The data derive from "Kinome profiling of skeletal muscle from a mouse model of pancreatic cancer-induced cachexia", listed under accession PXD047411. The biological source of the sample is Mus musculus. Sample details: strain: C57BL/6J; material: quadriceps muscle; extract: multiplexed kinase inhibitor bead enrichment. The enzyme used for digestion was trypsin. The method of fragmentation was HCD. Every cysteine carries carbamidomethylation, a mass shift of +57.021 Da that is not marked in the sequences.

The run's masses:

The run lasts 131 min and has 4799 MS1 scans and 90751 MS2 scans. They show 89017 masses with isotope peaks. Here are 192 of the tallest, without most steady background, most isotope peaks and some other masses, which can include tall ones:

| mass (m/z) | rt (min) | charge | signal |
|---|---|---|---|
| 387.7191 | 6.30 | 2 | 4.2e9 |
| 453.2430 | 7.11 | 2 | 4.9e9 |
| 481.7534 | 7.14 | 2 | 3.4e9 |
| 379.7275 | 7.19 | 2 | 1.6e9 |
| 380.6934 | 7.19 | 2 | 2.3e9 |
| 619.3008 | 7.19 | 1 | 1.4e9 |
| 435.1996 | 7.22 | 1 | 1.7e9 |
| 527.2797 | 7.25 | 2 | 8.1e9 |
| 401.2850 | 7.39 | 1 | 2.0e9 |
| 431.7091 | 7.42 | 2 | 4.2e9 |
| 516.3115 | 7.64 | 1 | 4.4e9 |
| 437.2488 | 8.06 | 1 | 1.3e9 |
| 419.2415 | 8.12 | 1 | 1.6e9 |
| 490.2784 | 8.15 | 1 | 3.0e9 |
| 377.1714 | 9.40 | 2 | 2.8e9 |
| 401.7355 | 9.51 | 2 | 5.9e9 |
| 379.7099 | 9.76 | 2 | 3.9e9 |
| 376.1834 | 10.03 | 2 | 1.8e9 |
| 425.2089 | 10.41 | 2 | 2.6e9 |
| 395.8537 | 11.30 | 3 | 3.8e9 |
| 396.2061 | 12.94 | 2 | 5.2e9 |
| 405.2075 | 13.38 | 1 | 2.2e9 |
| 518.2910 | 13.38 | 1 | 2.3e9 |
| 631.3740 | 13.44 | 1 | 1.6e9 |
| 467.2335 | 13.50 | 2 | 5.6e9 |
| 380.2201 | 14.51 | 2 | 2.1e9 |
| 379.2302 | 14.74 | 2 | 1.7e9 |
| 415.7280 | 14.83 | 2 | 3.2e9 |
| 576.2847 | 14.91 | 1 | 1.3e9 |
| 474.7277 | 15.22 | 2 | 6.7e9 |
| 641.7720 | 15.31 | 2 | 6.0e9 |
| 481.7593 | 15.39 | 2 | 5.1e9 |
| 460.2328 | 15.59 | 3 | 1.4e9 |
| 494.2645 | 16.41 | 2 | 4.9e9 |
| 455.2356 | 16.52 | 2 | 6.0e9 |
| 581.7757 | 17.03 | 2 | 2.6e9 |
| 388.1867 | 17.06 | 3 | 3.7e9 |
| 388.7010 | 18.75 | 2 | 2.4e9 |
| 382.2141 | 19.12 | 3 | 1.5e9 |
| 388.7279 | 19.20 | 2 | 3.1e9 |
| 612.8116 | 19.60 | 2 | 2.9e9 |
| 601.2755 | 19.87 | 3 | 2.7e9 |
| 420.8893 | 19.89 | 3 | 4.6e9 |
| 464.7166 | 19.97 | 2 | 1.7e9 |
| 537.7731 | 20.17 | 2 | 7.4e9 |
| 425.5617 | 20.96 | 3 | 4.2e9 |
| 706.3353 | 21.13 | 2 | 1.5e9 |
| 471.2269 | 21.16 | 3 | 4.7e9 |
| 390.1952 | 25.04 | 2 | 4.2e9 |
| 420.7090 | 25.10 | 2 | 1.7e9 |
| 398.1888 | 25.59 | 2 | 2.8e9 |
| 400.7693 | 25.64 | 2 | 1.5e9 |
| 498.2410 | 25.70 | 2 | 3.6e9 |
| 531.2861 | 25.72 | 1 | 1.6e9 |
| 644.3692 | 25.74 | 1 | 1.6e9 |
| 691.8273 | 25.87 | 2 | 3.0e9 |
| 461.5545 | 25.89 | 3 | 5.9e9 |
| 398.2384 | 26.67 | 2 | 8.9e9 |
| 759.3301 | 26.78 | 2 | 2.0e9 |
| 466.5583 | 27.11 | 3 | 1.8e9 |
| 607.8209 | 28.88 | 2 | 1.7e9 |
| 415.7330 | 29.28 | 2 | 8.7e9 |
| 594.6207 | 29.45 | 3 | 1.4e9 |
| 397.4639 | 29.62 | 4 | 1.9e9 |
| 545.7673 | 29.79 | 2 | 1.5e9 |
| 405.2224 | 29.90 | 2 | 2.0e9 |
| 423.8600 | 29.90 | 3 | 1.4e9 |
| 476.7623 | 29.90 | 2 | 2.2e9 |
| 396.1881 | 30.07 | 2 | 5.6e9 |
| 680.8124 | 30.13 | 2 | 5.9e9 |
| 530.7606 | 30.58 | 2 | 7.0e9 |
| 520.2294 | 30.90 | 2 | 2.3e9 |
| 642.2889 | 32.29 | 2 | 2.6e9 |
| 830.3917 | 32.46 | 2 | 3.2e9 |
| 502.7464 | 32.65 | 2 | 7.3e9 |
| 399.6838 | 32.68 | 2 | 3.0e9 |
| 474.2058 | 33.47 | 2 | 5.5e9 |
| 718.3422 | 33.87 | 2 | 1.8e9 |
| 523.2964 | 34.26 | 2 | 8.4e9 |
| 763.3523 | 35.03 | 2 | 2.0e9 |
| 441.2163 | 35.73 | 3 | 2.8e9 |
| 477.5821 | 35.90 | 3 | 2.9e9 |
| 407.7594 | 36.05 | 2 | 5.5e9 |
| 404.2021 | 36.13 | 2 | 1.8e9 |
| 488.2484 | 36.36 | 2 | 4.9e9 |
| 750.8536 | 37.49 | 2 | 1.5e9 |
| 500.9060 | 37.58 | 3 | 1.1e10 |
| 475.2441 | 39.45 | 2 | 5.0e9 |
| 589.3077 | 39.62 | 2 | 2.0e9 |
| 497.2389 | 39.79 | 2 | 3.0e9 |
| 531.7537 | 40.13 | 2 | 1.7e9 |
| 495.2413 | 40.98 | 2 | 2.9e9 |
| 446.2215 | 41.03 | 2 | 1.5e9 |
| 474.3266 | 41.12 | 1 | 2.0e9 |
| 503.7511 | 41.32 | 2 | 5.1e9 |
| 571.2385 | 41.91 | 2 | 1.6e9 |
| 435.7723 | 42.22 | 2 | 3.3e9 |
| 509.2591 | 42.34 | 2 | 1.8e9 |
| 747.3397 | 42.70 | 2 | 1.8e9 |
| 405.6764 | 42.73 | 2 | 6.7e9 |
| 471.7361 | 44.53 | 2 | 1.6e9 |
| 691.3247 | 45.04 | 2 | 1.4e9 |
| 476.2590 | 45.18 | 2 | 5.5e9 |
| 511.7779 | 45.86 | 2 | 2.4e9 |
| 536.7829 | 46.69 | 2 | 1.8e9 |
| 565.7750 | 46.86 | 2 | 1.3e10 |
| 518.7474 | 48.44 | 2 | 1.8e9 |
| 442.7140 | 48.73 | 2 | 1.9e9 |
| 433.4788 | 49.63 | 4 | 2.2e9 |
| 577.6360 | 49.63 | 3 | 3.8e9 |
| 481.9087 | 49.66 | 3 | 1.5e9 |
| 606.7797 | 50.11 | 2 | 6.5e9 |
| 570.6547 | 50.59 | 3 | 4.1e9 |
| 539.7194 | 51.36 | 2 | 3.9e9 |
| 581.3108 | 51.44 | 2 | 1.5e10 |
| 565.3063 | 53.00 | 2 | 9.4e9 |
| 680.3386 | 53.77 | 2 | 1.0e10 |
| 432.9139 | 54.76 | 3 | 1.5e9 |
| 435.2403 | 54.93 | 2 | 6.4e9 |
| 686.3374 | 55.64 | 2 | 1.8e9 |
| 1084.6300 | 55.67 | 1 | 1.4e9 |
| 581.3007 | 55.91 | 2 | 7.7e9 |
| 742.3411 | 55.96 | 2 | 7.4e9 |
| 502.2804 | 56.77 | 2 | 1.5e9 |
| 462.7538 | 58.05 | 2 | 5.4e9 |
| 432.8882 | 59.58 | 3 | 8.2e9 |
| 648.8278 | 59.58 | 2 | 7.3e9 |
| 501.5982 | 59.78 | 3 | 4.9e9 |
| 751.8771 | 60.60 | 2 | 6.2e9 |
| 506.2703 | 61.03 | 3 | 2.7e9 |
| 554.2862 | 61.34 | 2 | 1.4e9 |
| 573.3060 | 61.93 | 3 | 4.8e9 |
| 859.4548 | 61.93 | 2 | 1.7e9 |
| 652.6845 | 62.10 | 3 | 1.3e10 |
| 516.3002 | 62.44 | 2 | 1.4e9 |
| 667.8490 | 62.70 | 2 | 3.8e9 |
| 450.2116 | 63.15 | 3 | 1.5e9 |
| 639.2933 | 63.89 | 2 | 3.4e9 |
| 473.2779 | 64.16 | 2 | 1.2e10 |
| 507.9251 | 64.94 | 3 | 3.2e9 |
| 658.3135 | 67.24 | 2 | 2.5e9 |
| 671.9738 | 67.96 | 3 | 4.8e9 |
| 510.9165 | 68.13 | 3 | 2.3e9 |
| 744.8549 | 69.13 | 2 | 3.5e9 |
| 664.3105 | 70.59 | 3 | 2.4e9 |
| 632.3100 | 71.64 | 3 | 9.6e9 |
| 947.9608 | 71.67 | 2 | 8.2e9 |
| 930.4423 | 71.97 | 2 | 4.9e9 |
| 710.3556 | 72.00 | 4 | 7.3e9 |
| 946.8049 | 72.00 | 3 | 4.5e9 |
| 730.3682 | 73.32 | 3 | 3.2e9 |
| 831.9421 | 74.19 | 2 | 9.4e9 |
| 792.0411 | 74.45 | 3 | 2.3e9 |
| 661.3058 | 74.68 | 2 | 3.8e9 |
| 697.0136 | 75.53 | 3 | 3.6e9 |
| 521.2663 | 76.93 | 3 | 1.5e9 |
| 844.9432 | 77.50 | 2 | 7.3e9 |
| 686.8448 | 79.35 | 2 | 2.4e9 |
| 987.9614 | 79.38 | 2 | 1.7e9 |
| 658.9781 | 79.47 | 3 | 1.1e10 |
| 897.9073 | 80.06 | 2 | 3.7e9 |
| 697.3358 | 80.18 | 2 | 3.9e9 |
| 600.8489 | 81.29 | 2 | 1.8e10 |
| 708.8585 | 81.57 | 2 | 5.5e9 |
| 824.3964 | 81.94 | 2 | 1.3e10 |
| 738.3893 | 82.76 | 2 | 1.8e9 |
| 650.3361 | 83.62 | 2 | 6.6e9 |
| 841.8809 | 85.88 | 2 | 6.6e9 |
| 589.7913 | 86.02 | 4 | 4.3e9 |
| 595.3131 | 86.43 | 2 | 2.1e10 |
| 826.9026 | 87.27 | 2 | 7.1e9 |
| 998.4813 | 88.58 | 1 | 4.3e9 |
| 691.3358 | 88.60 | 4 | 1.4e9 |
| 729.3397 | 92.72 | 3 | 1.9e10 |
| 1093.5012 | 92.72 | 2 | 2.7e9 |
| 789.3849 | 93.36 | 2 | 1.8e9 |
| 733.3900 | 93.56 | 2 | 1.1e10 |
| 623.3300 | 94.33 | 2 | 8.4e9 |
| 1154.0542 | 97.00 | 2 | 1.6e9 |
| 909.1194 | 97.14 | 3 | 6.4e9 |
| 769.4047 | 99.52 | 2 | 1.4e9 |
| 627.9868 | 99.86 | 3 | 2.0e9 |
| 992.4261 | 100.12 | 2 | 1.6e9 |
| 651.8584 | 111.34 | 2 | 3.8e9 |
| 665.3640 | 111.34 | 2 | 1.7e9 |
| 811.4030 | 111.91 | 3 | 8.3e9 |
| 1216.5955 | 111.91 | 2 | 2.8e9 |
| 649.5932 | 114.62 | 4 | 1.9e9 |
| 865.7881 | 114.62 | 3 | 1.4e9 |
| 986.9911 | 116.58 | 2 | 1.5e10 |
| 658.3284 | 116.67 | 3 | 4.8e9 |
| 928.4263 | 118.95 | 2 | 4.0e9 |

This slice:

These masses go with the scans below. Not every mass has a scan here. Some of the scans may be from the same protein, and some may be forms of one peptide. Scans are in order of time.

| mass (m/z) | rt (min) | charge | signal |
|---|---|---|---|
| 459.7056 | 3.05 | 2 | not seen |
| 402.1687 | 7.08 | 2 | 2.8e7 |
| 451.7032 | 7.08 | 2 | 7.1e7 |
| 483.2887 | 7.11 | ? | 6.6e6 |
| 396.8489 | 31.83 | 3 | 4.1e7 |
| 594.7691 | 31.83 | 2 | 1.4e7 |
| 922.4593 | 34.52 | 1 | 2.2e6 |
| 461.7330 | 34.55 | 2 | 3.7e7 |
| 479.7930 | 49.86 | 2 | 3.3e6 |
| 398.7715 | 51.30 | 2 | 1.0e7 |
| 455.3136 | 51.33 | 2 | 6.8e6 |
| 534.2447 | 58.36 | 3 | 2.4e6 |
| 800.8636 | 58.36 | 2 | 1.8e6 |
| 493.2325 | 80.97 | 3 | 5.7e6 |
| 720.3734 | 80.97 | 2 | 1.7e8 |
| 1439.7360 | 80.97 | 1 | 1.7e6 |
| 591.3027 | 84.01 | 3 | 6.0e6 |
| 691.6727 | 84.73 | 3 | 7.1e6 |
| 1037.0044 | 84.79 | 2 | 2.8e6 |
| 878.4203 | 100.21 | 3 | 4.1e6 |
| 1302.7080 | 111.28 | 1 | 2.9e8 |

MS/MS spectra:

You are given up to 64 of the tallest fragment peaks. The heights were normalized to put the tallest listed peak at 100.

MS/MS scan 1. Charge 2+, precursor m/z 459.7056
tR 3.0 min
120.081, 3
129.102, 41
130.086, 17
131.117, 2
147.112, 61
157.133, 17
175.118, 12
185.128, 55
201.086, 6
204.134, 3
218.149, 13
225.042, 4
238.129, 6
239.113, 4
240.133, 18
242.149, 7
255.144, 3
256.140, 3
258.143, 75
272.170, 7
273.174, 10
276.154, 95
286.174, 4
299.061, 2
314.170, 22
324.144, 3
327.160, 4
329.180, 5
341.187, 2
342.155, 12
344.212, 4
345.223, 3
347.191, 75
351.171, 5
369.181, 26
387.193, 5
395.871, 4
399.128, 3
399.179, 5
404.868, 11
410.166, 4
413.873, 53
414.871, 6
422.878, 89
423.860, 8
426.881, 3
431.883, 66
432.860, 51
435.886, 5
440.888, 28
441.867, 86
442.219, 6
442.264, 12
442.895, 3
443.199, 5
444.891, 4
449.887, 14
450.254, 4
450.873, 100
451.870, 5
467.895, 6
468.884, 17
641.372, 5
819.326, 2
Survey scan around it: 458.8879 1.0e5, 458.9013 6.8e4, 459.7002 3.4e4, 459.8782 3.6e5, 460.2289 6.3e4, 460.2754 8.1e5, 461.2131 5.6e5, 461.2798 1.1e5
Likeliest peptide: VSM[Oxidation]HDEGK (prob. 75%)
Peak annotations:
120.081, 3 unassigned
129.102, 41 y1-H2O+
130.086, 17 y1-NH3+
131.117, 2 unassigned
147.112, 61 y1+
157.133, 17 unassigned
175.118, 12 unassigned
185.128, 55 unassigned
201.086, 6 unassigned
204.134, 3 y2+
218.149, 13 unassigned
225.042, 4 unassigned
238.129, 6 unassigned
239.113, 4 unassigned
240.133, 18 unassigned
242.149, 7 unassigned
255.144, 3 unassigned
256.140, 3 unassigned
258.143, 75 unassigned
272.170, 7 unassigned
273.174, 10 unassigned
276.154, 95 unassigned
286.174, 4 unassigned
299.061, 2 unassigned
314.170, 22 unassigned
324.144, 3 unassigned
327.160, 4 unassigned
329.180, 5 unassigned
341.187, 2 unassigned
342.155, 12 unassigned
344.212, 4 unassigned
345.223, 3 unassigned
347.191, 75 unassigned
351.171, 5 unassigned
369.181, 26 unassigned
387.193, 5 unassigned
395.871, 4 unassigned
399.128, 3 unassigned
399.179, 5 unassigned
404.868, 11 unassigned
410.166, 4 y7++
413.873, 53 unassigned
414.871, 6 unassigned
422.878, 89 unassigned
423.860, 8 unassigned
426.881, 3 unassigned
431.883, 66 unassigned
432.860, 51 unassigned
435.886, 5 unassigned
440.888, 28 unassigned
441.867, 86 unassigned
442.219, 6 unassigned
442.264, 12 unassigned
442.895, 3 unassigned
443.199, 5 unassigned
444.891, 4 unassigned
449.887, 14 unassigned
450.254, 4 unassigned
450.873, 100 unassigned
451.870, 5 unassigned
467.895, 6 unassigned
468.884, 17 unassigned
641.372, 5 unassigned
819.326, 2 y7+

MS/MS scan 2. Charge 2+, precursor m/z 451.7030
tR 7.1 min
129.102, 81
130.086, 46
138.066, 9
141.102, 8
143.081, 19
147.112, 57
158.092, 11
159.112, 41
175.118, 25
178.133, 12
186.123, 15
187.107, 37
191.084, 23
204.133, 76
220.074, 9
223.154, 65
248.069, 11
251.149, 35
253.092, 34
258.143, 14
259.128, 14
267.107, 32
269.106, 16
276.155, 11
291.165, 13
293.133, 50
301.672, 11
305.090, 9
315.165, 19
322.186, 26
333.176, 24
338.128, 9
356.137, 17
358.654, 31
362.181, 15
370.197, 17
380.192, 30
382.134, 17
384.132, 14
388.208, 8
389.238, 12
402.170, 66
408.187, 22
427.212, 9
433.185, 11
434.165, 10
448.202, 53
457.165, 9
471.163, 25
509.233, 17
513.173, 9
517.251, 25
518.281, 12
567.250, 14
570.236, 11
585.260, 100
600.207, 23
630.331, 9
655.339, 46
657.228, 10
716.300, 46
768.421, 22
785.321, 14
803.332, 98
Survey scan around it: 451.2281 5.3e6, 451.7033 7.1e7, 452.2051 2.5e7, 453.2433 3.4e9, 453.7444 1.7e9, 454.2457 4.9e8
Likeliest peptide: VSMHDEGK (prob. 99%)
Peak annotations:
129.102, 81 y1-H2O+
130.086, 46 y1-NH3+
138.066, 9 unassigned
141.102, 8 unassigned
143.081, 19 unassigned
147.112, 57 y1+
158.092, 11 unassigned
159.112, 41 a2+
175.118, 25 unassigned
178.133, 12 unassigned
186.123, 15 y2-H2O+
187.107, 37 b2+
191.084, 23 unassigned
204.133, 76 y2+
220.074, 9 unassigned
223.154, 65 unassigned
248.069, 11 unassigned
251.149, 35 unassigned
253.092, 34 int HD
258.143, 14 unassigned
259.128, 14 unassigned
267.107, 32 unassigned
269.106, 16 int MH
276.155, 11 unassigned
291.165, 13 unassigned
293.133, 50 y5++
301.672, 11 unassigned
305.090, 9 unassigned
315.165, 19 y3-H2O+
322.186, 26 unassigned
333.176, 24 y3+
338.128, 9 int SMH-H2O
356.137, 17 int SMH
358.654, 31 y6++
362.181, 15 unassigned
370.197, 17 unassigned
380.192, 30 unassigned
382.134, 17 int HDE
384.132, 14 int MHD
388.208, 8 unassigned
389.238, 12 unassigned
402.170, 66 y7++
408.187, 22 unassigned
427.212, 9 unassigned
433.185, 11 unassigned
434.165, 10 unassigned
448.202, 53 y4+
457.165, 9 unassigned
471.163, 25 int SMHD
509.233, 17 unassigned
513.173, 9 int MHDE
517.251, 25 unassigned
518.281, 12 unassigned
567.250, 14 y5-H2O+
570.236, 11 b5+
585.260, 100 y5+
600.207, 23 unassigned
630.331, 9 unassigned
655.339, 46 unassigned
657.228, 10 unassigned
716.300, 46 y6+
768.421, 22 unassigned
785.321, 14 y7-H2O+
803.332, 98 y7+

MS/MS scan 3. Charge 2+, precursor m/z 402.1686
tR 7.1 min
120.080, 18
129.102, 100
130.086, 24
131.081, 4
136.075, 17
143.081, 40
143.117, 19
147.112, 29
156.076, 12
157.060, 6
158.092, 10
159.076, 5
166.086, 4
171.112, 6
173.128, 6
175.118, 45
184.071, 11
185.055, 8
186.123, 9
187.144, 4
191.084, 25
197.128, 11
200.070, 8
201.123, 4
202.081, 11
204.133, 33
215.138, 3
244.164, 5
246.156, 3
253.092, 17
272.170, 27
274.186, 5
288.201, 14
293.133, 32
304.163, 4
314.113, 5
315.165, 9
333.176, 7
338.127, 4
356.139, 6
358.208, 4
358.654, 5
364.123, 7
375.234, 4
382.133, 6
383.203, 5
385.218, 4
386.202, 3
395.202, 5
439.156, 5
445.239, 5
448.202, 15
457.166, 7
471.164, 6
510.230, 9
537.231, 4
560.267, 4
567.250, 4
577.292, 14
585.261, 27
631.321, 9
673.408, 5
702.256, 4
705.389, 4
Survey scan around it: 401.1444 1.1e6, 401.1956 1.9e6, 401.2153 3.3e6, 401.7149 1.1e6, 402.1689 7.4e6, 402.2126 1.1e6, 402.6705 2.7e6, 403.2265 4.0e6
Against scan 2, this peptide measures about 99.07 Da lighter. The two peak together, so the shorter may have broken off the longer in the ion source. Recurring here: scan 2's y1+, y2+, y3+, y4+, y5+, y5++ and y6++. Shifted by that mass: scan 2's b5+ to 471.164 (b4+ here).
Likeliest peptide: SMHDEGK (prob. 99%)
Peak annotations:
120.080, 18 unassigned
129.102, 100 y1-H2O+
130.086, 24 y1-NH3+
131.081, 4 unassigned
136.075, 17 unassigned
143.081, 40 unassigned
143.117, 19 unassigned
147.112, 29 y1+
156.076, 12 unassigned
157.060, 6 unassigned
158.092, 10 unassigned
159.076, 5 unassigned
166.086, 4 unassigned
171.112, 6 unassigned
173.128, 6 unassigned
175.118, 45 unassigned
184.071, 11 unassigned
185.055, 8 unassigned
186.123, 9 y2-H2O+
187.144, 4 unassigned
191.084, 25 a2+
197.128, 11 unassigned
200.070, 8 unassigned
201.123, 4 unassigned
202.081, 11 unassigned
204.133, 33 y2+
215.138, 3 unassigned
244.164, 5 unassigned
246.156, 3 unassigned
253.092, 17 unassigned
272.170, 27 unassigned
274.186, 5 unassigned
288.201, 14 unassigned
293.133, 32 y5++
304.163, 4 unassigned
314.113, 5 unassigned
315.165, 9 y3-H2O+
333.176, 7 y3+
338.127, 4 b3-H2O+
356.139, 6 b3+
358.208, 4 unassigned
358.654, 5 y6++
364.123, 7 int HDE-H2O
375.234, 4 unassigned
382.133, 6 int HDE
383.203, 5 unassigned
385.218, 4 unassigned
386.202, 3 unassigned
395.202, 5 unassigned
439.156, 5 int HDEG
445.239, 5 unassigned
448.202, 15 y4+
457.166, 7 unassigned
471.164, 6 b4+
510.230, 9 unassigned
537.231, 4 unassigned
560.267, 4 unassigned
567.250, 4 y5-H2O+
577.292, 14 unassigned
585.261, 27 y5+
631.321, 9 unassigned
673.408, 5 unassigned
702.256, 4 unassigned
705.389, 4 unassigned

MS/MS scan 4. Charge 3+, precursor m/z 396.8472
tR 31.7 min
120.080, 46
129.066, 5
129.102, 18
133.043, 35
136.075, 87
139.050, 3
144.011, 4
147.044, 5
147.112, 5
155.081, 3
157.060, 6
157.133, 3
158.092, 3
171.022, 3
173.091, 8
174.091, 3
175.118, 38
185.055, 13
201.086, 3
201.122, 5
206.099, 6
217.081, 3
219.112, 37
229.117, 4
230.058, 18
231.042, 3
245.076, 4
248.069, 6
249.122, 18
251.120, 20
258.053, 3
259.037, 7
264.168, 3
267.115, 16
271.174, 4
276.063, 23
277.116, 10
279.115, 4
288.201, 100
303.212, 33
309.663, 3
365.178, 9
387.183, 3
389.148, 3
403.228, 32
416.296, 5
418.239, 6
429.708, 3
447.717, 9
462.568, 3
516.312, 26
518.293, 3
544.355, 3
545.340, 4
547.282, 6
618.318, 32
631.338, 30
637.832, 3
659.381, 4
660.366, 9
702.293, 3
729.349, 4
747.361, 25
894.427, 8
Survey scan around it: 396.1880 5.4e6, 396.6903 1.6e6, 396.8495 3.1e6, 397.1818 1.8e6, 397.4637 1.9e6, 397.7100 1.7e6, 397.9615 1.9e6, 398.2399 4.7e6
Likeliest peptide: YMFEAEDKR (prob. 99%)
Peak annotations:
120.080, 46 F immonium
129.066, 5 unassigned
129.102, 18 unassigned
133.043, 35 unassigned
136.075, 87 Y immonium
139.050, 3 unassigned
144.011, 4 unassigned
147.044, 5 unassigned
147.112, 5 unassigned
155.081, 3 unassigned
157.060, 6 unassigned
157.133, 3 unassigned
158.092, 3 y1-NH3+
171.022, 3 unassigned
173.091, 8 unassigned
174.091, 3 unassigned
175.118, 38 y1+
185.055, 13 unassigned
201.086, 3 unassigned
201.122, 5 unassigned
206.099, 6 unassigned
217.081, 3 unassigned
219.112, 37 unassigned
229.117, 4 unassigned
230.058, 18 unassigned
231.042, 3 unassigned
245.076, 4 unassigned
248.069, 6 unassigned
249.122, 18 unassigned
251.120, 20 unassigned
258.053, 3 unassigned
259.037, 7 unassigned
264.168, 3 unassigned
267.115, 16 a2+
271.174, 4 unassigned
276.063, 23 unassigned
277.116, 10 unassigned
279.115, 4 unassigned
288.201, 100 unassigned
303.212, 33 y2+
309.663, 3 y5++
365.178, 9 y6-H2O++
387.183, 3 unassigned
389.148, 3 unassigned
403.228, 32 unassigned
416.296, 5 unassigned
418.239, 6 y3+
429.708, 3 unassigned
447.717, 9 y7++
462.568, 3 unassigned
516.312, 26 unassigned
518.293, 3 unassigned
544.355, 3 unassigned
545.340, 4 unassigned
547.282, 6 y4+
618.318, 32 y5+
631.338, 30 unassigned
637.832, 3 unassigned
659.381, 4 unassigned
660.366, 9 unassigned
702.293, 3 unassigned
729.349, 4 y6-H2O+
747.361, 25 y6+
894.427, 8 y7+

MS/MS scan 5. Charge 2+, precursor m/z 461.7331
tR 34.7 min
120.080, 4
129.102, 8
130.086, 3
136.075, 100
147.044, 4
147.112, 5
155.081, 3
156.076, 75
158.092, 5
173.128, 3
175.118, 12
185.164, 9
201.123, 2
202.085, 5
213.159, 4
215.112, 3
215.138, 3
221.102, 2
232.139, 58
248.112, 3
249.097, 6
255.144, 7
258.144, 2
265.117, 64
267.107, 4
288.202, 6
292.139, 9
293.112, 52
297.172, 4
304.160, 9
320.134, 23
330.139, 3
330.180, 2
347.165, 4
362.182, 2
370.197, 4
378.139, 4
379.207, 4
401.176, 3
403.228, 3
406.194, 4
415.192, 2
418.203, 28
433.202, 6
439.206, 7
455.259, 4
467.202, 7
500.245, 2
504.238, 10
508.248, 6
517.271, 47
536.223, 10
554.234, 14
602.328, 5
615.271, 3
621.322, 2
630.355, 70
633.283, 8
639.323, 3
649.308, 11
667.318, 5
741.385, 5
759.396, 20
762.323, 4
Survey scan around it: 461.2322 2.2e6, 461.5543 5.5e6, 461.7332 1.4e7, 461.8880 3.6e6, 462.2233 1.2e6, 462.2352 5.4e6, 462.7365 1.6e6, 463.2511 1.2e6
Likeliest peptide: YEIVADGR (prob. 99%)
Peak annotations:
120.080, 4 unassigned
129.102, 8 unassigned
130.086, 3 unassigned
136.075, 100 Y immonium
147.044, 4 unassigned
147.112, 5 unassigned
155.081, 3 unassigned
156.076, 75 unassigned
158.092, 5 y1-NH3+
173.128, 3 unassigned
175.118, 12 y1+
185.164, 9 int IV-CO
201.123, 2 unassigned
202.085, 5 unassigned
213.159, 4 int IV
215.112, 3 y2-NH3+
215.138, 3 unassigned
221.102, 2 unassigned
232.139, 58 y2+
248.112, 3 unassigned
249.097, 6 unassigned
255.144, 7 unassigned
258.144, 2 unassigned
265.117, 64 a2+
267.107, 4 unassigned
288.202, 6 unassigned
292.139, 9 unassigned
293.112, 52 b2+
297.172, 4 unassigned
304.160, 9 unassigned
320.134, 23 unassigned
330.139, 3 y3-NH3+
330.180, 2 unassigned
347.165, 4 y3+
362.182, 2 unassigned
370.197, 4 unassigned
378.139, 4 unassigned
379.207, 4 unassigned
401.176, 3 y4-NH3+
403.228, 3 unassigned
406.194, 4 b3+
415.192, 2 unassigned
418.203, 28 y4+
433.202, 6 unassigned
439.206, 7 unassigned
455.259, 4 unassigned
467.202, 7 unassigned
500.245, 2 y5-NH3+
504.238, 10 unassigned
508.248, 6 unassigned
517.271, 47 y5+
536.223, 10 unassigned
554.234, 14 unassigned
602.328, 5 unassigned
615.271, 3 unassigned
621.322, 2 unassigned
630.355, 70 y6+
633.283, 8 unassigned
639.323, 3 unassigned
649.308, 11 unassigned
667.318, 5 unassigned
741.385, 5 y7-H2O+
759.396, 20 y7+
762.323, 4 unassigned
Likely also present: IQHELEEAEER (3+), giving y2+ 304.160, b3+ 379.207, y3+ 433.202, y4+ 504.238, b4+ 508.248, y5+ 633.283, y6+ 762.323

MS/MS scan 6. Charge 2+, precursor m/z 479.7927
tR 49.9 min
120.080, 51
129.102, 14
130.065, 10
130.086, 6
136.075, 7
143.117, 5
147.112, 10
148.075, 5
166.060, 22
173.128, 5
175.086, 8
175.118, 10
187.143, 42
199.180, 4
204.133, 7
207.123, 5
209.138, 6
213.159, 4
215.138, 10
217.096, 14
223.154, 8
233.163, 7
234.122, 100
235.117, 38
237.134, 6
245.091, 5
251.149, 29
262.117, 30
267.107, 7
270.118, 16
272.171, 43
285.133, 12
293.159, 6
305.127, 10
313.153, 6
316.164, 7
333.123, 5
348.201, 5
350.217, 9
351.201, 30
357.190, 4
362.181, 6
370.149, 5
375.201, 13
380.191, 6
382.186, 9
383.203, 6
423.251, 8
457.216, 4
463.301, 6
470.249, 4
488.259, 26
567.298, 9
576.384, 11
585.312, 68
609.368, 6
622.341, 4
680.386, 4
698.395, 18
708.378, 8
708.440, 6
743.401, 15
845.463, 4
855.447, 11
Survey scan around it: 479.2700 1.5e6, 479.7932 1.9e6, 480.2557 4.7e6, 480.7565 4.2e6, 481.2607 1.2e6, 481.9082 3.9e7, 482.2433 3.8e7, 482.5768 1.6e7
Likeliest peptide: IHVLILHN (prob. 80%)
Peak annotations:
120.080, 51 unassigned
129.102, 14 unassigned
130.065, 10 unassigned
130.086, 6 unassigned
136.075, 7 unassigned
143.117, 5 unassigned
147.112, 10 unassigned
148.075, 5 unassigned
166.060, 22 unassigned
173.128, 5 unassigned
175.086, 8 unassigned
175.118, 10 unassigned
187.143, 42 unassigned
199.180, 4 unassigned
204.133, 7 unassigned
207.123, 5 unassigned
209.138, 6 unassigned
213.159, 4 unassigned
215.138, 10 unassigned
217.096, 14 unassigned
223.154, 8 a2+
233.163, 7 unassigned
234.122, 100 unassigned
235.117, 38 unassigned
237.134, 6 unassigned
245.091, 5 unassigned
251.149, 29 b2+
262.117, 30 unassigned
267.107, 7 unassigned
270.118, 16 y2+
272.171, 43 unassigned
285.133, 12 unassigned
293.159, 6 unassigned
305.127, 10 unassigned
313.153, 6 unassigned
316.164, 7 unassigned
333.123, 5 unassigned
348.201, 5 unassigned
350.217, 9 b3+
351.201, 30 unassigned
357.190, 4 unassigned
362.181, 6 unassigned
370.149, 5 unassigned
375.201, 13 unassigned
380.191, 6 unassigned
382.186, 9 unassigned
383.203, 6 y3+
423.251, 8 y7++
457.216, 4 unassigned
463.301, 6 b4+
470.249, 4 unassigned
488.259, 26 unassigned
567.298, 9 unassigned
576.384, 11 b5+
585.312, 68 unassigned
609.368, 6 y5+
622.341, 4 unassigned
680.386, 4 unassigned
698.395, 18 unassigned
708.378, 8 unassigned
708.440, 6 y6+
743.401, 15 unassigned
845.463, 4 unassigned
855.447, 11 unassigned

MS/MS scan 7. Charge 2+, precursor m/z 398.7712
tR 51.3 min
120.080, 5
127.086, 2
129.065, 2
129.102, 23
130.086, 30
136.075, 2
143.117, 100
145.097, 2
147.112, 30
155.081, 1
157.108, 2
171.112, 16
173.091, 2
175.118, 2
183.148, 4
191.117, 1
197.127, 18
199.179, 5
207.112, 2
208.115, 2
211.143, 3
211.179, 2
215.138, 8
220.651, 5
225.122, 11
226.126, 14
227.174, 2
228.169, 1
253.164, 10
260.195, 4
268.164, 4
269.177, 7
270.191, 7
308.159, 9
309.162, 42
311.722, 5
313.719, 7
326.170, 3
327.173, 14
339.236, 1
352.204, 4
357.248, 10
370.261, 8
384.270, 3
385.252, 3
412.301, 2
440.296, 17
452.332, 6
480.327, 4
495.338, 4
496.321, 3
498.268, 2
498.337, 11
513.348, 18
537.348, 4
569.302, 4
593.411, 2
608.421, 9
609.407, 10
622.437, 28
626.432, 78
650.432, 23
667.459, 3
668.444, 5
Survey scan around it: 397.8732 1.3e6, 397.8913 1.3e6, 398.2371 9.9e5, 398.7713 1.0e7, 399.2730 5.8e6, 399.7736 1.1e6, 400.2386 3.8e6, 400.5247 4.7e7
Likeliest peptide: GLLRPLK (prob. 99%)
Peak annotations:
120.080, 5 unassigned
127.086, 2 unassigned
129.065, 2 unassigned
129.102, 23 y1-H2O+
130.086, 30 y1-NH3+
136.075, 2 unassigned
143.117, 100 a2+
145.097, 2 unassigned
147.112, 30 y1+
155.081, 1 unassigned
157.108, 2 unassigned
171.112, 16 b2+
173.091, 2 unassigned
175.118, 2 unassigned
183.148, 4 int PL-CO
191.117, 1 unassigned
197.127, 18 unassigned
199.179, 5 int LL-CO
207.112, 2 unassigned
208.115, 2 unassigned
211.143, 3 int PL
211.179, 2 unassigned
215.138, 8 unassigned
220.651, 5 b4++
225.122, 11 unassigned
226.126, 14 unassigned
227.174, 2 int LL
228.169, 1 unassigned
253.164, 10 unassigned
260.195, 4 y2+
268.164, 4 unassigned
269.177, 7 b5++
270.191, 7 int LR
308.159, 9 unassigned
309.162, 42 unassigned
311.722, 5 unassigned
313.719, 7 y5++
326.170, 3 unassigned
327.173, 14 unassigned
339.236, 1 y3-H2O+
352.204, 4 unassigned
357.248, 10 y3+
370.261, 8 y6++
384.270, 3 unassigned
385.252, 3 unassigned
412.301, 2 a4+
440.296, 17 b4+
452.332, 6 unassigned
480.327, 4 int LLRP
495.338, 4 y4-H2O+
496.321, 3 y4-NH3+
498.268, 2 unassigned
498.337, 11 unassigned
513.348, 18 y4+
537.348, 4 b5+
569.302, 4 unassigned
593.411, 2 unassigned
608.421, 9 unassigned
609.407, 10 y5-NH3+
622.437, 28 a6+
626.432, 78 y5+
650.432, 23 b6+
667.459, 3 unassigned
668.444, 5 unassigned

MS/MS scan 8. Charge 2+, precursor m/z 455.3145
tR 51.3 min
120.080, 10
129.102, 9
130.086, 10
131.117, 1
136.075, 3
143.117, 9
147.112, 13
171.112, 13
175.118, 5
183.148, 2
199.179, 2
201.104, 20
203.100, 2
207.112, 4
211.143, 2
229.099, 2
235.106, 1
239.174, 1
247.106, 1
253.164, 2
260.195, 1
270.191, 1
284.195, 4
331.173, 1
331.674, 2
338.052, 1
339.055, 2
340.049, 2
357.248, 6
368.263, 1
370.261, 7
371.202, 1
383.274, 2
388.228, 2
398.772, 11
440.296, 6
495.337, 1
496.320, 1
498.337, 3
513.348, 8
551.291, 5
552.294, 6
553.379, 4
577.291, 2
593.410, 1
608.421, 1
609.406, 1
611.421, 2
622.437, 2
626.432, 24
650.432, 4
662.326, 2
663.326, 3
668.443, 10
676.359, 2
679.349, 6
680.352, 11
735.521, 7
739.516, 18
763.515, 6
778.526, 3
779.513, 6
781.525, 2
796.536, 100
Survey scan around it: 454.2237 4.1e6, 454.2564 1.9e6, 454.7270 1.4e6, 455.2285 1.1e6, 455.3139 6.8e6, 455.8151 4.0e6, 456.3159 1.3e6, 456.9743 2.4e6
Against scan 7, the neutral mass is about 113.09 Da heavier. The two peak together, so the shorter may have broken off the longer in the ion source. Recurring here: that scan's y1+, y2+, y3+, y4+, y5+ and y6++. Moved by the same mass: scan 7's b2+ to 284.195 (b3+ here), b4+ to 553.379 (b5+ here), b5+ to 650.432 (b6+ here), b6+ to 763.515 (b7+ here).
Likeliest peptide: IGLLRPLK (prob. 99%)
Peak annotations:
120.080, 10 unassigned
129.102, 9 y1-H2O+
130.086, 10 y1-NH3+
131.117, 1 unassigned
136.075, 3 unassigned
143.117, 9 a2+
147.112, 13 y1+
171.112, 13 b2+
175.118, 5 unassigned
183.148, 2 int PL-CO
199.179, 2 unassigned
201.104, 20 unassigned
203.100, 2 unassigned
207.112, 4 unassigned
211.143, 2 int PL
229.099, 2 unassigned
235.106, 1 unassigned
239.174, 1 unassigned
247.106, 1 unassigned
253.164, 2 unassigned
260.195, 1 y2+
270.191, 1 int LR
284.195, 4 b3+
331.173, 1 unassigned
331.674, 2 unassigned
338.052, 1 unassigned
339.055, 2 unassigned
340.049, 2 unassigned
357.248, 6 y3+
368.263, 1 unassigned
370.261, 7 y6++
371.202, 1 unassigned
383.274, 2 int LLR
388.228, 2 unassigned
398.772, 11 y7++
440.296, 6 int GLLR
495.337, 1 y4-H2O+
496.320, 1 y4-NH3+
498.337, 3 unassigned
513.348, 8 y4+
551.291, 5 unassigned
552.294, 6 unassigned
553.379, 4 b5+
577.291, 2 unassigned
593.410, 1 unassigned
608.421, 1 unassigned
609.406, 1 y5-NH3+
611.421, 2 unassigned
622.437, 2 a6+
626.432, 24 y5+
650.432, 4 b6+
662.326, 2 unassigned
663.326, 3 unassigned
668.443, 10 unassigned
676.359, 2 unassigned
679.349, 6 unassigned
680.352, 11 unassigned
735.521, 7 a7+
739.516, 18 y6+
763.515, 6 b7+
778.526, 3 unassigned
779.513, 6 y7-NH3+
781.525, 2 unassigned
796.536, 100 y7+

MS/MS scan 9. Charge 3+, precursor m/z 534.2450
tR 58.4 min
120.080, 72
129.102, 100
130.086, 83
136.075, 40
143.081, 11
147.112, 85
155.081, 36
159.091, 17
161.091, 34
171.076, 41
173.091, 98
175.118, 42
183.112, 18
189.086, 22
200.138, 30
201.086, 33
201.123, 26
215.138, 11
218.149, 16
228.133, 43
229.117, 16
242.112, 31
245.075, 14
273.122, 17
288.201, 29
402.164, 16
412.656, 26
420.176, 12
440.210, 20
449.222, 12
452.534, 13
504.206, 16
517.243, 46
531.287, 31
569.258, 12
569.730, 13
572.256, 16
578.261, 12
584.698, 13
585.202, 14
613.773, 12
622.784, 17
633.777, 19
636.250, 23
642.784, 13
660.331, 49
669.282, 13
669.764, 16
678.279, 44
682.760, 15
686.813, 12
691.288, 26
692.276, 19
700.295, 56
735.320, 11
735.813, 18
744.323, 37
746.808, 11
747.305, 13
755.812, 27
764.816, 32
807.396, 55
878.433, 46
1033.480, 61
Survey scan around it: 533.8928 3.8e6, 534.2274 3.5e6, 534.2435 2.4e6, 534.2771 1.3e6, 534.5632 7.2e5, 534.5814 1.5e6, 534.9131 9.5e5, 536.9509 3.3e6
Likeliest peptide: LDQTGGVDFQAANVK plus a calcium ion in place of two protons (+37.947 Da), site not determined (prob. 40%)
Peak annotations:
120.080, 72 F immonium
129.102, 100 y1-H2O+
130.086, 83 y1-NH3+
136.075, 40 unassigned
143.081, 11 unassigned
147.112, 85 y1+
155.081, 36 unassigned
159.091, 17 unassigned
161.091, 34 unassigned
171.076, 41 unassigned
173.091, 98 unassigned
175.118, 42 unassigned
183.112, 18 unassigned
189.086, 22 unassigned
200.138, 30 unassigned
201.086, 33 unassigned
201.123, 26 a2+
215.138, 11 unassigned
218.149, 16 unassigned
228.133, 43 unassigned
229.117, 16 b2+
242.112, 31 unassigned
245.075, 14 unassigned
273.122, 17 unassigned
288.201, 29 unassigned
402.164, 16 int DQTG
412.656, 26 unassigned
420.176, 12 unassigned
440.210, 20 b4-H2O+
449.222, 12 unassigned
452.534, 13 unassigned
504.206, 16 unassigned
517.243, 46 unassigned
531.287, 31 unassigned
569.258, 12 unassigned
569.730, 13 unassigned
572.256, 16 b6+
578.261, 12 unassigned
584.698, 13 unassigned
585.202, 14 unassigned
613.773, 12 y12-H2O++
622.784, 17 y12++
633.777, 19 unassigned
636.250, 23 unassigned
642.784, 13 unassigned
660.331, 49 unassigned
669.282, 13 unassigned
669.764, 16 unassigned
678.279, 44 unassigned
682.760, 15 unassigned
686.813, 12 y13++
691.288, 26 unassigned
692.276, 19 unassigned
700.295, 56 unassigned
735.320, 11 y14-H2O++
735.813, 18 y14-NH3++
744.323, 37 y14++
746.808, 11 unassigned
747.305, 13 unassigned
755.812, 27 unassigned
764.816, 32 unassigned
807.396, 55 unassigned
878.433, 46 unassigned
1033.480, 61 unassigned

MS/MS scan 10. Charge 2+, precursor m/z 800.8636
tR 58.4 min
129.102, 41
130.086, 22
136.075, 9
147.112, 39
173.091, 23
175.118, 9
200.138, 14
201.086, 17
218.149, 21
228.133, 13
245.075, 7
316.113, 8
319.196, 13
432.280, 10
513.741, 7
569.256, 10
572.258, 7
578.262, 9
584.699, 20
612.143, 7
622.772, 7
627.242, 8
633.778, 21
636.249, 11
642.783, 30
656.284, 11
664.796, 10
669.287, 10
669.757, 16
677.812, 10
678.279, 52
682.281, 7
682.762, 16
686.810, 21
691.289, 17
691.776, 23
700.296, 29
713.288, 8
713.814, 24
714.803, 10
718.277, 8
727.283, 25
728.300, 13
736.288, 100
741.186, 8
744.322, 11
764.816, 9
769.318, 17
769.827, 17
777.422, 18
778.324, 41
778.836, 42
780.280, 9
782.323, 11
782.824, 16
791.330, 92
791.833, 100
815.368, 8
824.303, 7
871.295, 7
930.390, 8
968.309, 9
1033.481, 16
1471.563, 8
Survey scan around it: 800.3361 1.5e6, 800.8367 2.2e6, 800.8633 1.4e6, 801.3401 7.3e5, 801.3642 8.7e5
Likeliest peptide: LDQTGGVDFQAANVK and a calcium ion in place of two protons (+37.947 Da), position not fixed by the fragments (prob. 40%)
Peak annotations:
129.102, 41 y1-H2O+
130.086, 22 y1-NH3+
136.075, 9 unassigned
147.112, 39 y1+
173.091, 23 unassigned
175.118, 9 unassigned
200.138, 14 unassigned
201.086, 17 unassigned
218.149, 21 unassigned
228.133, 13 unassigned
245.075, 7 unassigned
316.113, 8 unassigned
319.196, 13 unassigned
432.280, 10 unassigned
513.741, 7 unassigned
569.256, 10 unassigned
572.258, 7 b6+
578.262, 9 unassigned
584.699, 20 unassigned
612.143, 7 unassigned
622.772, 7 y12++
627.242, 8 unassigned
633.778, 21 unassigned
636.249, 11 unassigned
642.783, 30 unassigned
656.284, 11 unassigned
664.796, 10 unassigned
669.287, 10 unassigned
669.757, 16 unassigned
677.812, 10 y13-H2O++
678.279, 52 unassigned
682.281, 7 unassigned
682.762, 16 unassigned
686.810, 21 y13++
691.289, 17 unassigned
691.776, 23 unassigned
700.296, 29 unassigned
713.288, 8 unassigned
713.814, 24 unassigned
714.803, 10 unassigned
718.277, 8 unassigned
727.283, 25 unassigned
728.300, 13 unassigned
736.288, 100 unassigned
741.186, 8 unassigned
744.322, 11 y14++
764.816, 9 unassigned
769.318, 17 unassigned
769.827, 17 unassigned
777.422, 18 y7+
778.324, 41 unassigned
778.836, 42 unassigned
780.280, 9 unassigned
782.323, 11 unassigned
782.824, 16 unassigned
791.330, 92 unassigned
791.833, 100 unassigned
815.368, 8 unassigned
824.303, 7 b8+
871.295, 7 unassigned
930.390, 8 y8+
968.309, 9 unassigned
1033.481, 16 unassigned
1471.563, 8 unassigned

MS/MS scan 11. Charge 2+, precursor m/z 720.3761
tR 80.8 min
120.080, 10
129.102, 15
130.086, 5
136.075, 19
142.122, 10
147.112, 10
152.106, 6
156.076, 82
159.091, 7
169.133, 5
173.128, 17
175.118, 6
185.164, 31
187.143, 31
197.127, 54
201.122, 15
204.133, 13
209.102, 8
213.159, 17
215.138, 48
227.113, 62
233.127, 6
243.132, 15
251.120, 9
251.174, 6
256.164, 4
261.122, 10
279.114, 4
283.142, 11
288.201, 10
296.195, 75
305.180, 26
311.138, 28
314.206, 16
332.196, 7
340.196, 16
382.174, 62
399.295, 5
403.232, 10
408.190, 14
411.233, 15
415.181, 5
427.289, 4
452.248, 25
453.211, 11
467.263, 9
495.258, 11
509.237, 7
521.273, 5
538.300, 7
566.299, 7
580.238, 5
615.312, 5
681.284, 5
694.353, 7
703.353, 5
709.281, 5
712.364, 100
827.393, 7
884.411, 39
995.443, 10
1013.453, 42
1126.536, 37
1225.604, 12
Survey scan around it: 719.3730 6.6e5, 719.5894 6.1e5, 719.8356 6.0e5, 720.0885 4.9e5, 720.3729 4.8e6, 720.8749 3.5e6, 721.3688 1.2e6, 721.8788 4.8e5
Likeliest peptide: LTVLEGDPYFTGK (prob. 90%)
Peak annotations:
120.080, 10 F immonium
129.102, 15 y1-H2O+
130.086, 5 y1-NH3+
136.075, 19 Y immonium
142.122, 10 unassigned
147.112, 10 y1+
152.106, 6 unassigned
156.076, 82 unassigned
159.091, 7 unassigned
169.133, 5 unassigned
173.128, 17 int TV-CO
175.118, 6 unassigned
185.164, 31 int VL-CO
187.143, 31 a2+
197.127, 54 b2-H2O+
201.122, 15 int TV
204.133, 13 y2+
209.102, 8 unassigned
213.159, 17 int VL
215.138, 48 b2+
227.113, 62 unassigned
233.127, 6 int PY-CO
243.132, 15 int LE
251.120, 9 unassigned
251.174, 6 unassigned
256.164, 4 unassigned
261.122, 10 int PY
279.114, 4 unassigned
283.142, 11 int YF-CO
288.201, 10 unassigned
296.195, 75 b3-H2O+
305.180, 26 y3+
311.138, 28 int YF
314.206, 16 b3+
332.196, 7 unassigned
340.196, 16 unassigned
382.174, 62 unassigned
399.295, 5 a4+
403.232, 10 unassigned
408.190, 14 int PYF
411.233, 15 unassigned
415.181, 5 int LEGD
427.289, 4 b4+
452.248, 25 y4+
453.211, 11 unassigned
467.263, 9 unassigned
495.258, 11 unassigned
509.237, 7 int PYFT
521.273, 5 unassigned
538.300, 7 unassigned
566.299, 7 unassigned
580.238, 5 unassigned
615.312, 5 y5+
681.284, 5 unassigned
694.353, 7 y6-H2O+
703.353, 5 unassigned
709.281, 5 unassigned
712.364, 100 y6+
827.393, 7 y7+
884.411, 39 y8+
995.443, 10 y9-H2O+
1013.453, 42 y9+
1126.536, 37 y10+
1225.604, 12 y11+

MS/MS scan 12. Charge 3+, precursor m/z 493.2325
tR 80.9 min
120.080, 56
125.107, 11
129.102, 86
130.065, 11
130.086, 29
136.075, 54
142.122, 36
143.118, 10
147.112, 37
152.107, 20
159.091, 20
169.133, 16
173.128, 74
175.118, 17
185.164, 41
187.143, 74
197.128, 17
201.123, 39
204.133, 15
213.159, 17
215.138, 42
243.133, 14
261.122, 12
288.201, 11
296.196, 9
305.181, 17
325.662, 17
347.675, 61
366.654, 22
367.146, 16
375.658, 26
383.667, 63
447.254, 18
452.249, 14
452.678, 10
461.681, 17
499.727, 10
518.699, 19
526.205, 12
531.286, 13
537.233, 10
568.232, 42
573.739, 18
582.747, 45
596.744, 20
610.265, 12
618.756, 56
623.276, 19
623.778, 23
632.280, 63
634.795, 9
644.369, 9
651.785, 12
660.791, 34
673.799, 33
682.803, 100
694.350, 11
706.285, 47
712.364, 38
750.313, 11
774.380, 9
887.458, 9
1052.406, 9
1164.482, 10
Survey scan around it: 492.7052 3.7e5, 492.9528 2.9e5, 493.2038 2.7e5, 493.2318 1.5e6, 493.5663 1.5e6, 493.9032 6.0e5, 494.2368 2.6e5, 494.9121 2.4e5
Relative to scan 11, this peptide measures about 37.94 Da heavier. The peaks in common include scan 11's b2+, y1+, y2+, y3+, y4+ and y6+. Shifted by that mass: that scan's y10+ to 1164.482.
Likeliest peptide: LTVLEGDPYFTGK, carrying a calcium ion in place of two protons (+37.947 Da) at an undetermined site (prob. 90%)
Peak annotations:
120.080, 56 F immonium
125.107, 11 unassigned
129.102, 86 y1-H2O+
130.065, 11 unassigned
130.086, 29 y1-NH3+
136.075, 54 Y immonium
142.122, 36 unassigned
143.118, 10 unassigned
147.112, 37 y1+
152.107, 20 unassigned
159.091, 20 unassigned
169.133, 16 unassigned
173.128, 74 int TV-CO
175.118, 17 unassigned
185.164, 41 int VL-CO
187.143, 74 a2+
197.128, 17 b2-H2O+
201.123, 39 int TV
204.133, 15 y2+
213.159, 17 int VL
215.138, 42 b2+
243.133, 14 int LE
261.122, 12 int PY
288.201, 11 unassigned
296.196, 9 b3-H2O+
305.181, 17 y3+
325.662, 17 unassigned
347.675, 61 unassigned
366.654, 22 unassigned
367.146, 16 unassigned
375.658, 26 unassigned
383.667, 63 unassigned
447.254, 18 unassigned
452.249, 14 y4+
452.678, 10 y8-H2O++
461.681, 17 y8++
499.727, 10 unassigned
518.699, 19 unassigned
526.205, 12 y9++
531.286, 13 unassigned
537.233, 10 unassigned
568.232, 42 unassigned
573.739, 18 y10-H2O++
582.747, 45 y10++
596.744, 20 unassigned
610.265, 12 unassigned
618.756, 56 unassigned
623.276, 19 y11-H2O++
623.778, 23 y11-H2O++ M+1
632.280, 63 y11++
634.795, 9 unassigned
644.369, 9 unassigned
651.785, 12 unassigned
660.791, 34 unassigned
673.799, 33 y12-H2O++
682.803, 100 y12++
694.350, 11 y6-H2O+
706.285, 47 unassigned
712.364, 38 y6+
750.313, 11 unassigned
774.380, 9 unassigned
887.458, 9 unassigned
1052.406, 9 unassigned
1164.482, 10 y10+

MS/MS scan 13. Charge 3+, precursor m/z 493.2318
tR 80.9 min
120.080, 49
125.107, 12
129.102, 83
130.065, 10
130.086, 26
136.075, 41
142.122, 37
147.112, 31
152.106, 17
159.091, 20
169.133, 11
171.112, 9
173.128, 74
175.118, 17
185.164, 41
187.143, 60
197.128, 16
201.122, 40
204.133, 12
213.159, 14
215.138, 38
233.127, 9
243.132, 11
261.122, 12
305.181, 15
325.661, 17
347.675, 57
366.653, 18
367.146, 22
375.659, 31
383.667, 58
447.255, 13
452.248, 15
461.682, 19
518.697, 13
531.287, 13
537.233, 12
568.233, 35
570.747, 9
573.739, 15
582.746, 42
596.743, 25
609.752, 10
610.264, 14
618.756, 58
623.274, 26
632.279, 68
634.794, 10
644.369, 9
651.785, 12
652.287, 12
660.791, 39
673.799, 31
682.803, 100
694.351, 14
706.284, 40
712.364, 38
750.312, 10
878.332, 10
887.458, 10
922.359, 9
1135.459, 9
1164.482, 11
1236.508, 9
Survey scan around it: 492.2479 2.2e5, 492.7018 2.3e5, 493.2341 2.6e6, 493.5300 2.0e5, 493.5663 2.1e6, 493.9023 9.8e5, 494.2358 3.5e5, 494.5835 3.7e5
The same precursor as scan 12 and at about the same time. Recurring here: that scan's y3+, y4+, y6+, y8++, y10+, y10++, y11++ and y12++.
Likeliest peptide: LTVLEGDPYFTGK, carrying a calcium ion in place of two protons (+37.947 Da) at an undetermined site (prob. 90%)
Peak annotations:
120.080, 49 F immonium
125.107, 12 unassigned
129.102, 83 y1-H2O+
130.065, 10 unassigned
130.086, 26 y1-NH3+
136.075, 41 Y immonium
142.122, 37 unassigned
147.112, 31 y1+
152.106, 17 unassigned
159.091, 20 unassigned
169.133, 11 unassigned
171.112, 9 unassigned
173.128, 74 int TV-CO
175.118, 17 unassigned
185.164, 41 int VL-CO
187.143, 60 a2+
197.128, 16 b2-H2O+
201.122, 40 int TV
204.133, 12 y2+
213.159, 14 int VL
215.138, 38 b2+
233.127, 9 int PY-CO
243.132, 11 int LE
261.122, 12 int PY
305.181, 15 y3+
325.661, 17 unassigned
347.675, 57 unassigned
366.653, 18 unassigned
367.146, 22 unassigned
375.659, 31 unassigned
383.667, 58 unassigned
447.255, 13 unassigned
452.248, 15 y4+
461.682, 19 y8++
518.697, 13 unassigned
531.287, 13 unassigned
537.233, 12 unassigned
568.233, 35 unassigned
570.747, 9 unassigned
573.739, 15 y10-H2O++
582.746, 42 y10++
596.743, 25 unassigned
609.752, 10 unassigned
610.264, 14 unassigned
618.756, 58 unassigned
623.274, 26 y11-H2O++
632.279, 68 y11++
634.794, 10 unassigned
644.369, 9 unassigned
651.785, 12 unassigned
652.287, 12 unassigned
660.791, 39 unassigned
673.799, 31 y12-H2O++
682.803, 100 y12++
694.351, 14 y6-H2O+
706.284, 40 unassigned
712.364, 38 y6+
750.312, 10 unassigned
878.332, 10 unassigned
887.458, 10 unassigned
922.359, 9 y8+
1135.459, 9 unassigned
1164.482, 11 y10+
1236.508, 9 unassigned

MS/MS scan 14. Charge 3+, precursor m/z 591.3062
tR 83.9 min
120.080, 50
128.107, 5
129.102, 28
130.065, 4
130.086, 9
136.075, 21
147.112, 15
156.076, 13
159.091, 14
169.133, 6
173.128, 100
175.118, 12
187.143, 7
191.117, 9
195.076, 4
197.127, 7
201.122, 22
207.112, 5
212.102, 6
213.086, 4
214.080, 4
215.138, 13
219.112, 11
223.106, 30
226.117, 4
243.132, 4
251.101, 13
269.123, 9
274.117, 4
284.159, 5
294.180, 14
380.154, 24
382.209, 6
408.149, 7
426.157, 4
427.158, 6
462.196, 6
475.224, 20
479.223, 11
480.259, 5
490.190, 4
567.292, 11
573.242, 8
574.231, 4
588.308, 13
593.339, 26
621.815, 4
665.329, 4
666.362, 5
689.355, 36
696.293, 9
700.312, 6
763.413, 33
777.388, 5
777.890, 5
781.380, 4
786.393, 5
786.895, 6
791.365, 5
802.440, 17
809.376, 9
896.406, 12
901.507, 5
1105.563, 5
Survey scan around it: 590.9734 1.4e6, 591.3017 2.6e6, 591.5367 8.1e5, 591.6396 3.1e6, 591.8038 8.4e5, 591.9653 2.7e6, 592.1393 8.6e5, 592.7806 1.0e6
Likeliest peptide: TVELSHDNIPVSWFK (prob. 99%)
Peak annotations:
120.080, 50 F immonium
128.107, 5 unassigned
129.102, 28 y1-H2O+
130.065, 4 unassigned
130.086, 9 y1-NH3+
136.075, 21 unassigned
147.112, 15 y1+
156.076, 13 unassigned
159.091, 14 W immonium
169.133, 6 int PV-CO
173.128, 100 a2+
175.118, 12 unassigned
187.143, 7 unassigned
191.117, 9 unassigned
195.076, 4 unassigned
197.127, 7 int PV
201.122, 22 b2+
207.112, 5 unassigned
212.102, 6 unassigned
213.086, 4 unassigned
214.080, 4 unassigned
215.138, 13 int EL-CO
219.112, 11 unassigned
223.106, 30 unassigned
226.117, 4 unassigned
243.132, 4 int EL
251.101, 13 unassigned
269.123, 9 unassigned
274.117, 4 int SW
284.159, 5 int PVS
294.180, 14 y2+
380.154, 24 unassigned
382.209, 6 y6++
408.149, 7 unassigned
426.157, 4 unassigned
427.158, 6 unassigned
462.196, 6 unassigned
475.224, 20 unassigned
479.223, 11 unassigned
480.259, 5 y3+
490.190, 4 unassigned
567.292, 11 y4+
573.242, 8 unassigned
574.231, 4 unassigned
588.308, 13 unassigned
593.339, 26 unassigned
621.815, 4 y10++
665.329, 4 y11++
666.362, 5 y5+
689.355, 36 unassigned
696.293, 9 unassigned
700.312, 6 unassigned
763.413, 33 y6+
777.388, 5 y13-H2O++
777.890, 5 y13-H2O++ M+1
781.380, 4 unassigned
786.393, 5 y13++
786.895, 6 y13++ M+1
791.365, 5 unassigned
802.440, 17 unassigned
809.376, 9 unassigned
896.406, 12 b8+
901.507, 5 unassigned
1105.563, 5 y9+

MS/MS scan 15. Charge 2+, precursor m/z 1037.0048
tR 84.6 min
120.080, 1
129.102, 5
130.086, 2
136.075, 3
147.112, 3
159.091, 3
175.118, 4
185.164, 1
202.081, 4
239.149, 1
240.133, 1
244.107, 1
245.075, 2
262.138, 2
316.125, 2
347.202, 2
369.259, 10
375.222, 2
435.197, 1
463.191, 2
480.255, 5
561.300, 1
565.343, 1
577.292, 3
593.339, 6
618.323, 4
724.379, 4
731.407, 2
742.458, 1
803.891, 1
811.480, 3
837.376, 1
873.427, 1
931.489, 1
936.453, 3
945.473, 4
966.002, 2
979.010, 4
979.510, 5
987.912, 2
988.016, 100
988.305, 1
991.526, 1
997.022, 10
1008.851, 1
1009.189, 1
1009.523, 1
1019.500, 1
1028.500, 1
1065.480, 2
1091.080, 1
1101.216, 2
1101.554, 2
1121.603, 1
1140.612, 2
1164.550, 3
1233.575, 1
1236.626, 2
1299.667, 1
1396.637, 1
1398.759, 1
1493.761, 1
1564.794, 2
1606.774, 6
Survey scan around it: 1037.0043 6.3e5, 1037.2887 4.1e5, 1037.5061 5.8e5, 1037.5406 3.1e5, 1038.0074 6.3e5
Likeliest peptide: LVRPLYS[Phospho]VEVMETETAR (prob. 99%)
Peak annotations:
120.080, 1 unassigned
129.102, 5 unassigned
130.086, 2 unassigned
136.075, 3 Y immonium
147.112, 3 unassigned
159.091, 3 unassigned
175.118, 4 y1+
185.164, 1 a2+
202.081, 4 unassigned
239.149, 1 unassigned
240.133, 1 unassigned
244.107, 1 unassigned
245.075, 2 unassigned
262.138, 2 unassigned
316.125, 2 unassigned
347.202, 2 y3+
369.259, 10 b3+
375.222, 2 unassigned
435.197, 1 unassigned
463.191, 2 unassigned
480.255, 5 unassigned
561.300, 1 unassigned
565.343, 1 unassigned
577.292, 3 y5+
593.339, 6 unassigned
618.323, 4 unassigned
724.379, 4 unassigned
731.407, 2 unassigned
742.458, 1 b6+
803.891, 1 y14-H3PO4++
811.480, 3 b7-H3PO4+
837.376, 1 y7+
873.427, 1 unassigned
931.489, 1 unassigned
936.453, 3 unassigned
945.473, 4 unassigned
966.002, 2 unassigned
979.010, 4 unassigned
979.510, 5 unassigned
987.912, 2 unassigned
988.016, 100 parent-H3PO4++
988.305, 1 unassigned
991.526, 1 unassigned
997.022, 10 unassigned
1008.851, 1 unassigned
1009.189, 1 unassigned
1009.523, 1 unassigned
1019.500, 1 unassigned
1028.500, 1 unassigned
1065.480, 2 y9+
1091.080, 1 unassigned
1101.216, 2 unassigned
1101.554, 2 unassigned
1121.603, 1 unassigned
1140.612, 2 unassigned
1164.550, 3 y10+
1233.575, 1 y11-H3PO4+
1236.626, 2 b10+
1299.667, 1 unassigned
1396.637, 1 y12-H3PO4+
1398.759, 1 unassigned
1493.761, 1 unassigned
1564.794, 2 unassigned
1606.774, 6 y14-H3PO4+

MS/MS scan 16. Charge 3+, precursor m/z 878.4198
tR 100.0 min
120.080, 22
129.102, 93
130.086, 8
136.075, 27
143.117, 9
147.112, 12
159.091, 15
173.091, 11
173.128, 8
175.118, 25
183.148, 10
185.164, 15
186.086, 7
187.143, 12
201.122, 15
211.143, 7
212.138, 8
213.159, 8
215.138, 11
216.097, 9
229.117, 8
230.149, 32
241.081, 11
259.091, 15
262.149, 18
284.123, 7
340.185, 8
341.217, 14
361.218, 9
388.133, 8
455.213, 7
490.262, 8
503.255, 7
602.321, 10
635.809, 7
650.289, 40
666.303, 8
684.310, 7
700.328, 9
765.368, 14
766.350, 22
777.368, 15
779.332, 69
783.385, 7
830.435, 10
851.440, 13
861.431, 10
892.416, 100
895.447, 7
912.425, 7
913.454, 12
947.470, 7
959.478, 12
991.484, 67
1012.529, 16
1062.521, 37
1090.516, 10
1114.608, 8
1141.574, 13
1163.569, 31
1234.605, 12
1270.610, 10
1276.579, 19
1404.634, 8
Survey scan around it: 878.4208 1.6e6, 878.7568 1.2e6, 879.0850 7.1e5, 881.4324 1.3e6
Likeliest peptide: TKPLEDQTVEEEATAVLECEVSR (prob. 99%)
Peak annotations:
120.080, 22 unassigned
129.102, 93 unassigned
130.086, 8 unassigned
136.075, 27 unassigned
143.117, 9 unassigned
147.112, 12 unassigned
159.091, 15 unassigned
173.091, 11 int AT
173.128, 8 int TV-CO
175.118, 25 y1+
183.148, 10 int PL-CO
185.164, 15 int VL-CO
186.086, 7 unassigned
187.143, 12 unassigned
201.122, 15 int TV
211.143, 7 int PL
212.138, 8 b2-H2O+
213.159, 8 int VL
215.138, 11 unassigned
216.097, 9 unassigned
229.117, 8 int VE
230.149, 32 b2+
241.081, 11 int EE-H2O
259.091, 15 int EE
262.149, 18 y2+
284.123, 7 unassigned
340.185, 8 int PLE
341.217, 14 unassigned
361.218, 9 y3+
388.133, 8 int EEE
455.213, 7 int PLED
490.262, 8 y4+
503.255, 7 unassigned
602.321, 10 unassigned
635.809, 7 b11++
650.289, 40 y5+
666.303, 8 unassigned
684.310, 7 unassigned
700.328, 9 b12++
765.368, 14 unassigned
766.350, 22 unassigned
777.368, 15 b14-H2O++
779.332, 69 y6+
783.385, 7 unassigned
830.435, 10 unassigned
851.440, 13 unassigned
861.431, 10 unassigned
892.416, 100 y7+
895.447, 7 b8-H2O+
912.425, 7 unassigned
913.454, 12 b8+
947.470, 7 unassigned
959.478, 12 unassigned
991.484, 67 y8+
1012.529, 16 b9+
1062.521, 37 y9+
1090.516, 10 unassigned
1114.608, 8 unassigned
1141.574, 13 b10+
1163.569, 31 y10+
1234.605, 12 y11+
1270.610, 10 b11+
1276.579, 19 unassigned
1404.634, 8 unassigned

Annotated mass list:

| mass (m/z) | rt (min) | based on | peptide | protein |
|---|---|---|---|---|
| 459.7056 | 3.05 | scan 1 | VSM[Oxidation]HDEGK (uncertain) | Ttn, if the peptide is right |
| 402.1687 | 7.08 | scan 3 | SMHDEGK | Ttn |
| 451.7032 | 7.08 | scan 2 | VSMHDEGK | Ttn |
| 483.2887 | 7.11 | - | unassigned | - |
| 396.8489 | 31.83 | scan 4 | YMFEAEDKR | Ttn |
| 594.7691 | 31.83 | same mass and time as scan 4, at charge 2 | YMFEAEDKR | Ttn |
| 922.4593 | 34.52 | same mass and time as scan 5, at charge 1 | YEIVADGR | Ttn |
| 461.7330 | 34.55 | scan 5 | YEIVADGR | Ttn |
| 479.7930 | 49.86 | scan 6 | IHVLILHN (uncertain) | Ttn, if the peptide is right |
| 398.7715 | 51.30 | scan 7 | GLLRPLK | Ttn |
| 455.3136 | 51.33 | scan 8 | IGLLRPLK | Ttn |
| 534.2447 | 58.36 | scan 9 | LDQTGGVDFQAANVK + a calcium ion in place of two protons (+37.947 Da) (site open) (only a guess) | Ttn, if the peptide is right |
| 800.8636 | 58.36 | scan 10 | LDQTGGVDFQAANVK plus a calcium ion in place of two protons (+37.947 Da), site not determined (only a guess) | Ttn, if the peptide is right |
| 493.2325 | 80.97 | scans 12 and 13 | LTVLEGDPYFTGK, carrying a calcium ion in place of two protons (+37.947 Da) at an undetermined site | Ttn |
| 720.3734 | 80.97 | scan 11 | LTVLEGDPYFTGK | Ttn |
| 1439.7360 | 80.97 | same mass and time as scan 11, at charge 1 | LTVLEGDPYFTGK | Ttn |
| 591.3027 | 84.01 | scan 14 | TVELSHDNIPVSWFK | Ttn |
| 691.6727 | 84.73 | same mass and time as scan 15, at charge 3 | LVRPLYS[Phospho]VEVMETETAR | Ttn |
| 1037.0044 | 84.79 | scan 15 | LVRPLYS[Phospho]VEVMETETAR | Ttn |
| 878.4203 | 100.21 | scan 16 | TKPLEDQTVEEEATAVLECEVSR | Ttn |
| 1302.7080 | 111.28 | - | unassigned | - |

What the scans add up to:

- Scans 2, 3, 4, 5, 7, 8, 11, 12, 13, 14, 15 and 16: 10 peptides of Titin (Ttn, A2ASS6). These scans cover residues 13698-13706, 13738-13752, 13763-13770, 13800-13812, 13898-13914, 13985-13992, 14077-14099 and 14119-14126 of its 35213 residues. Scans 1, 6, 9 and 10 may belong here too.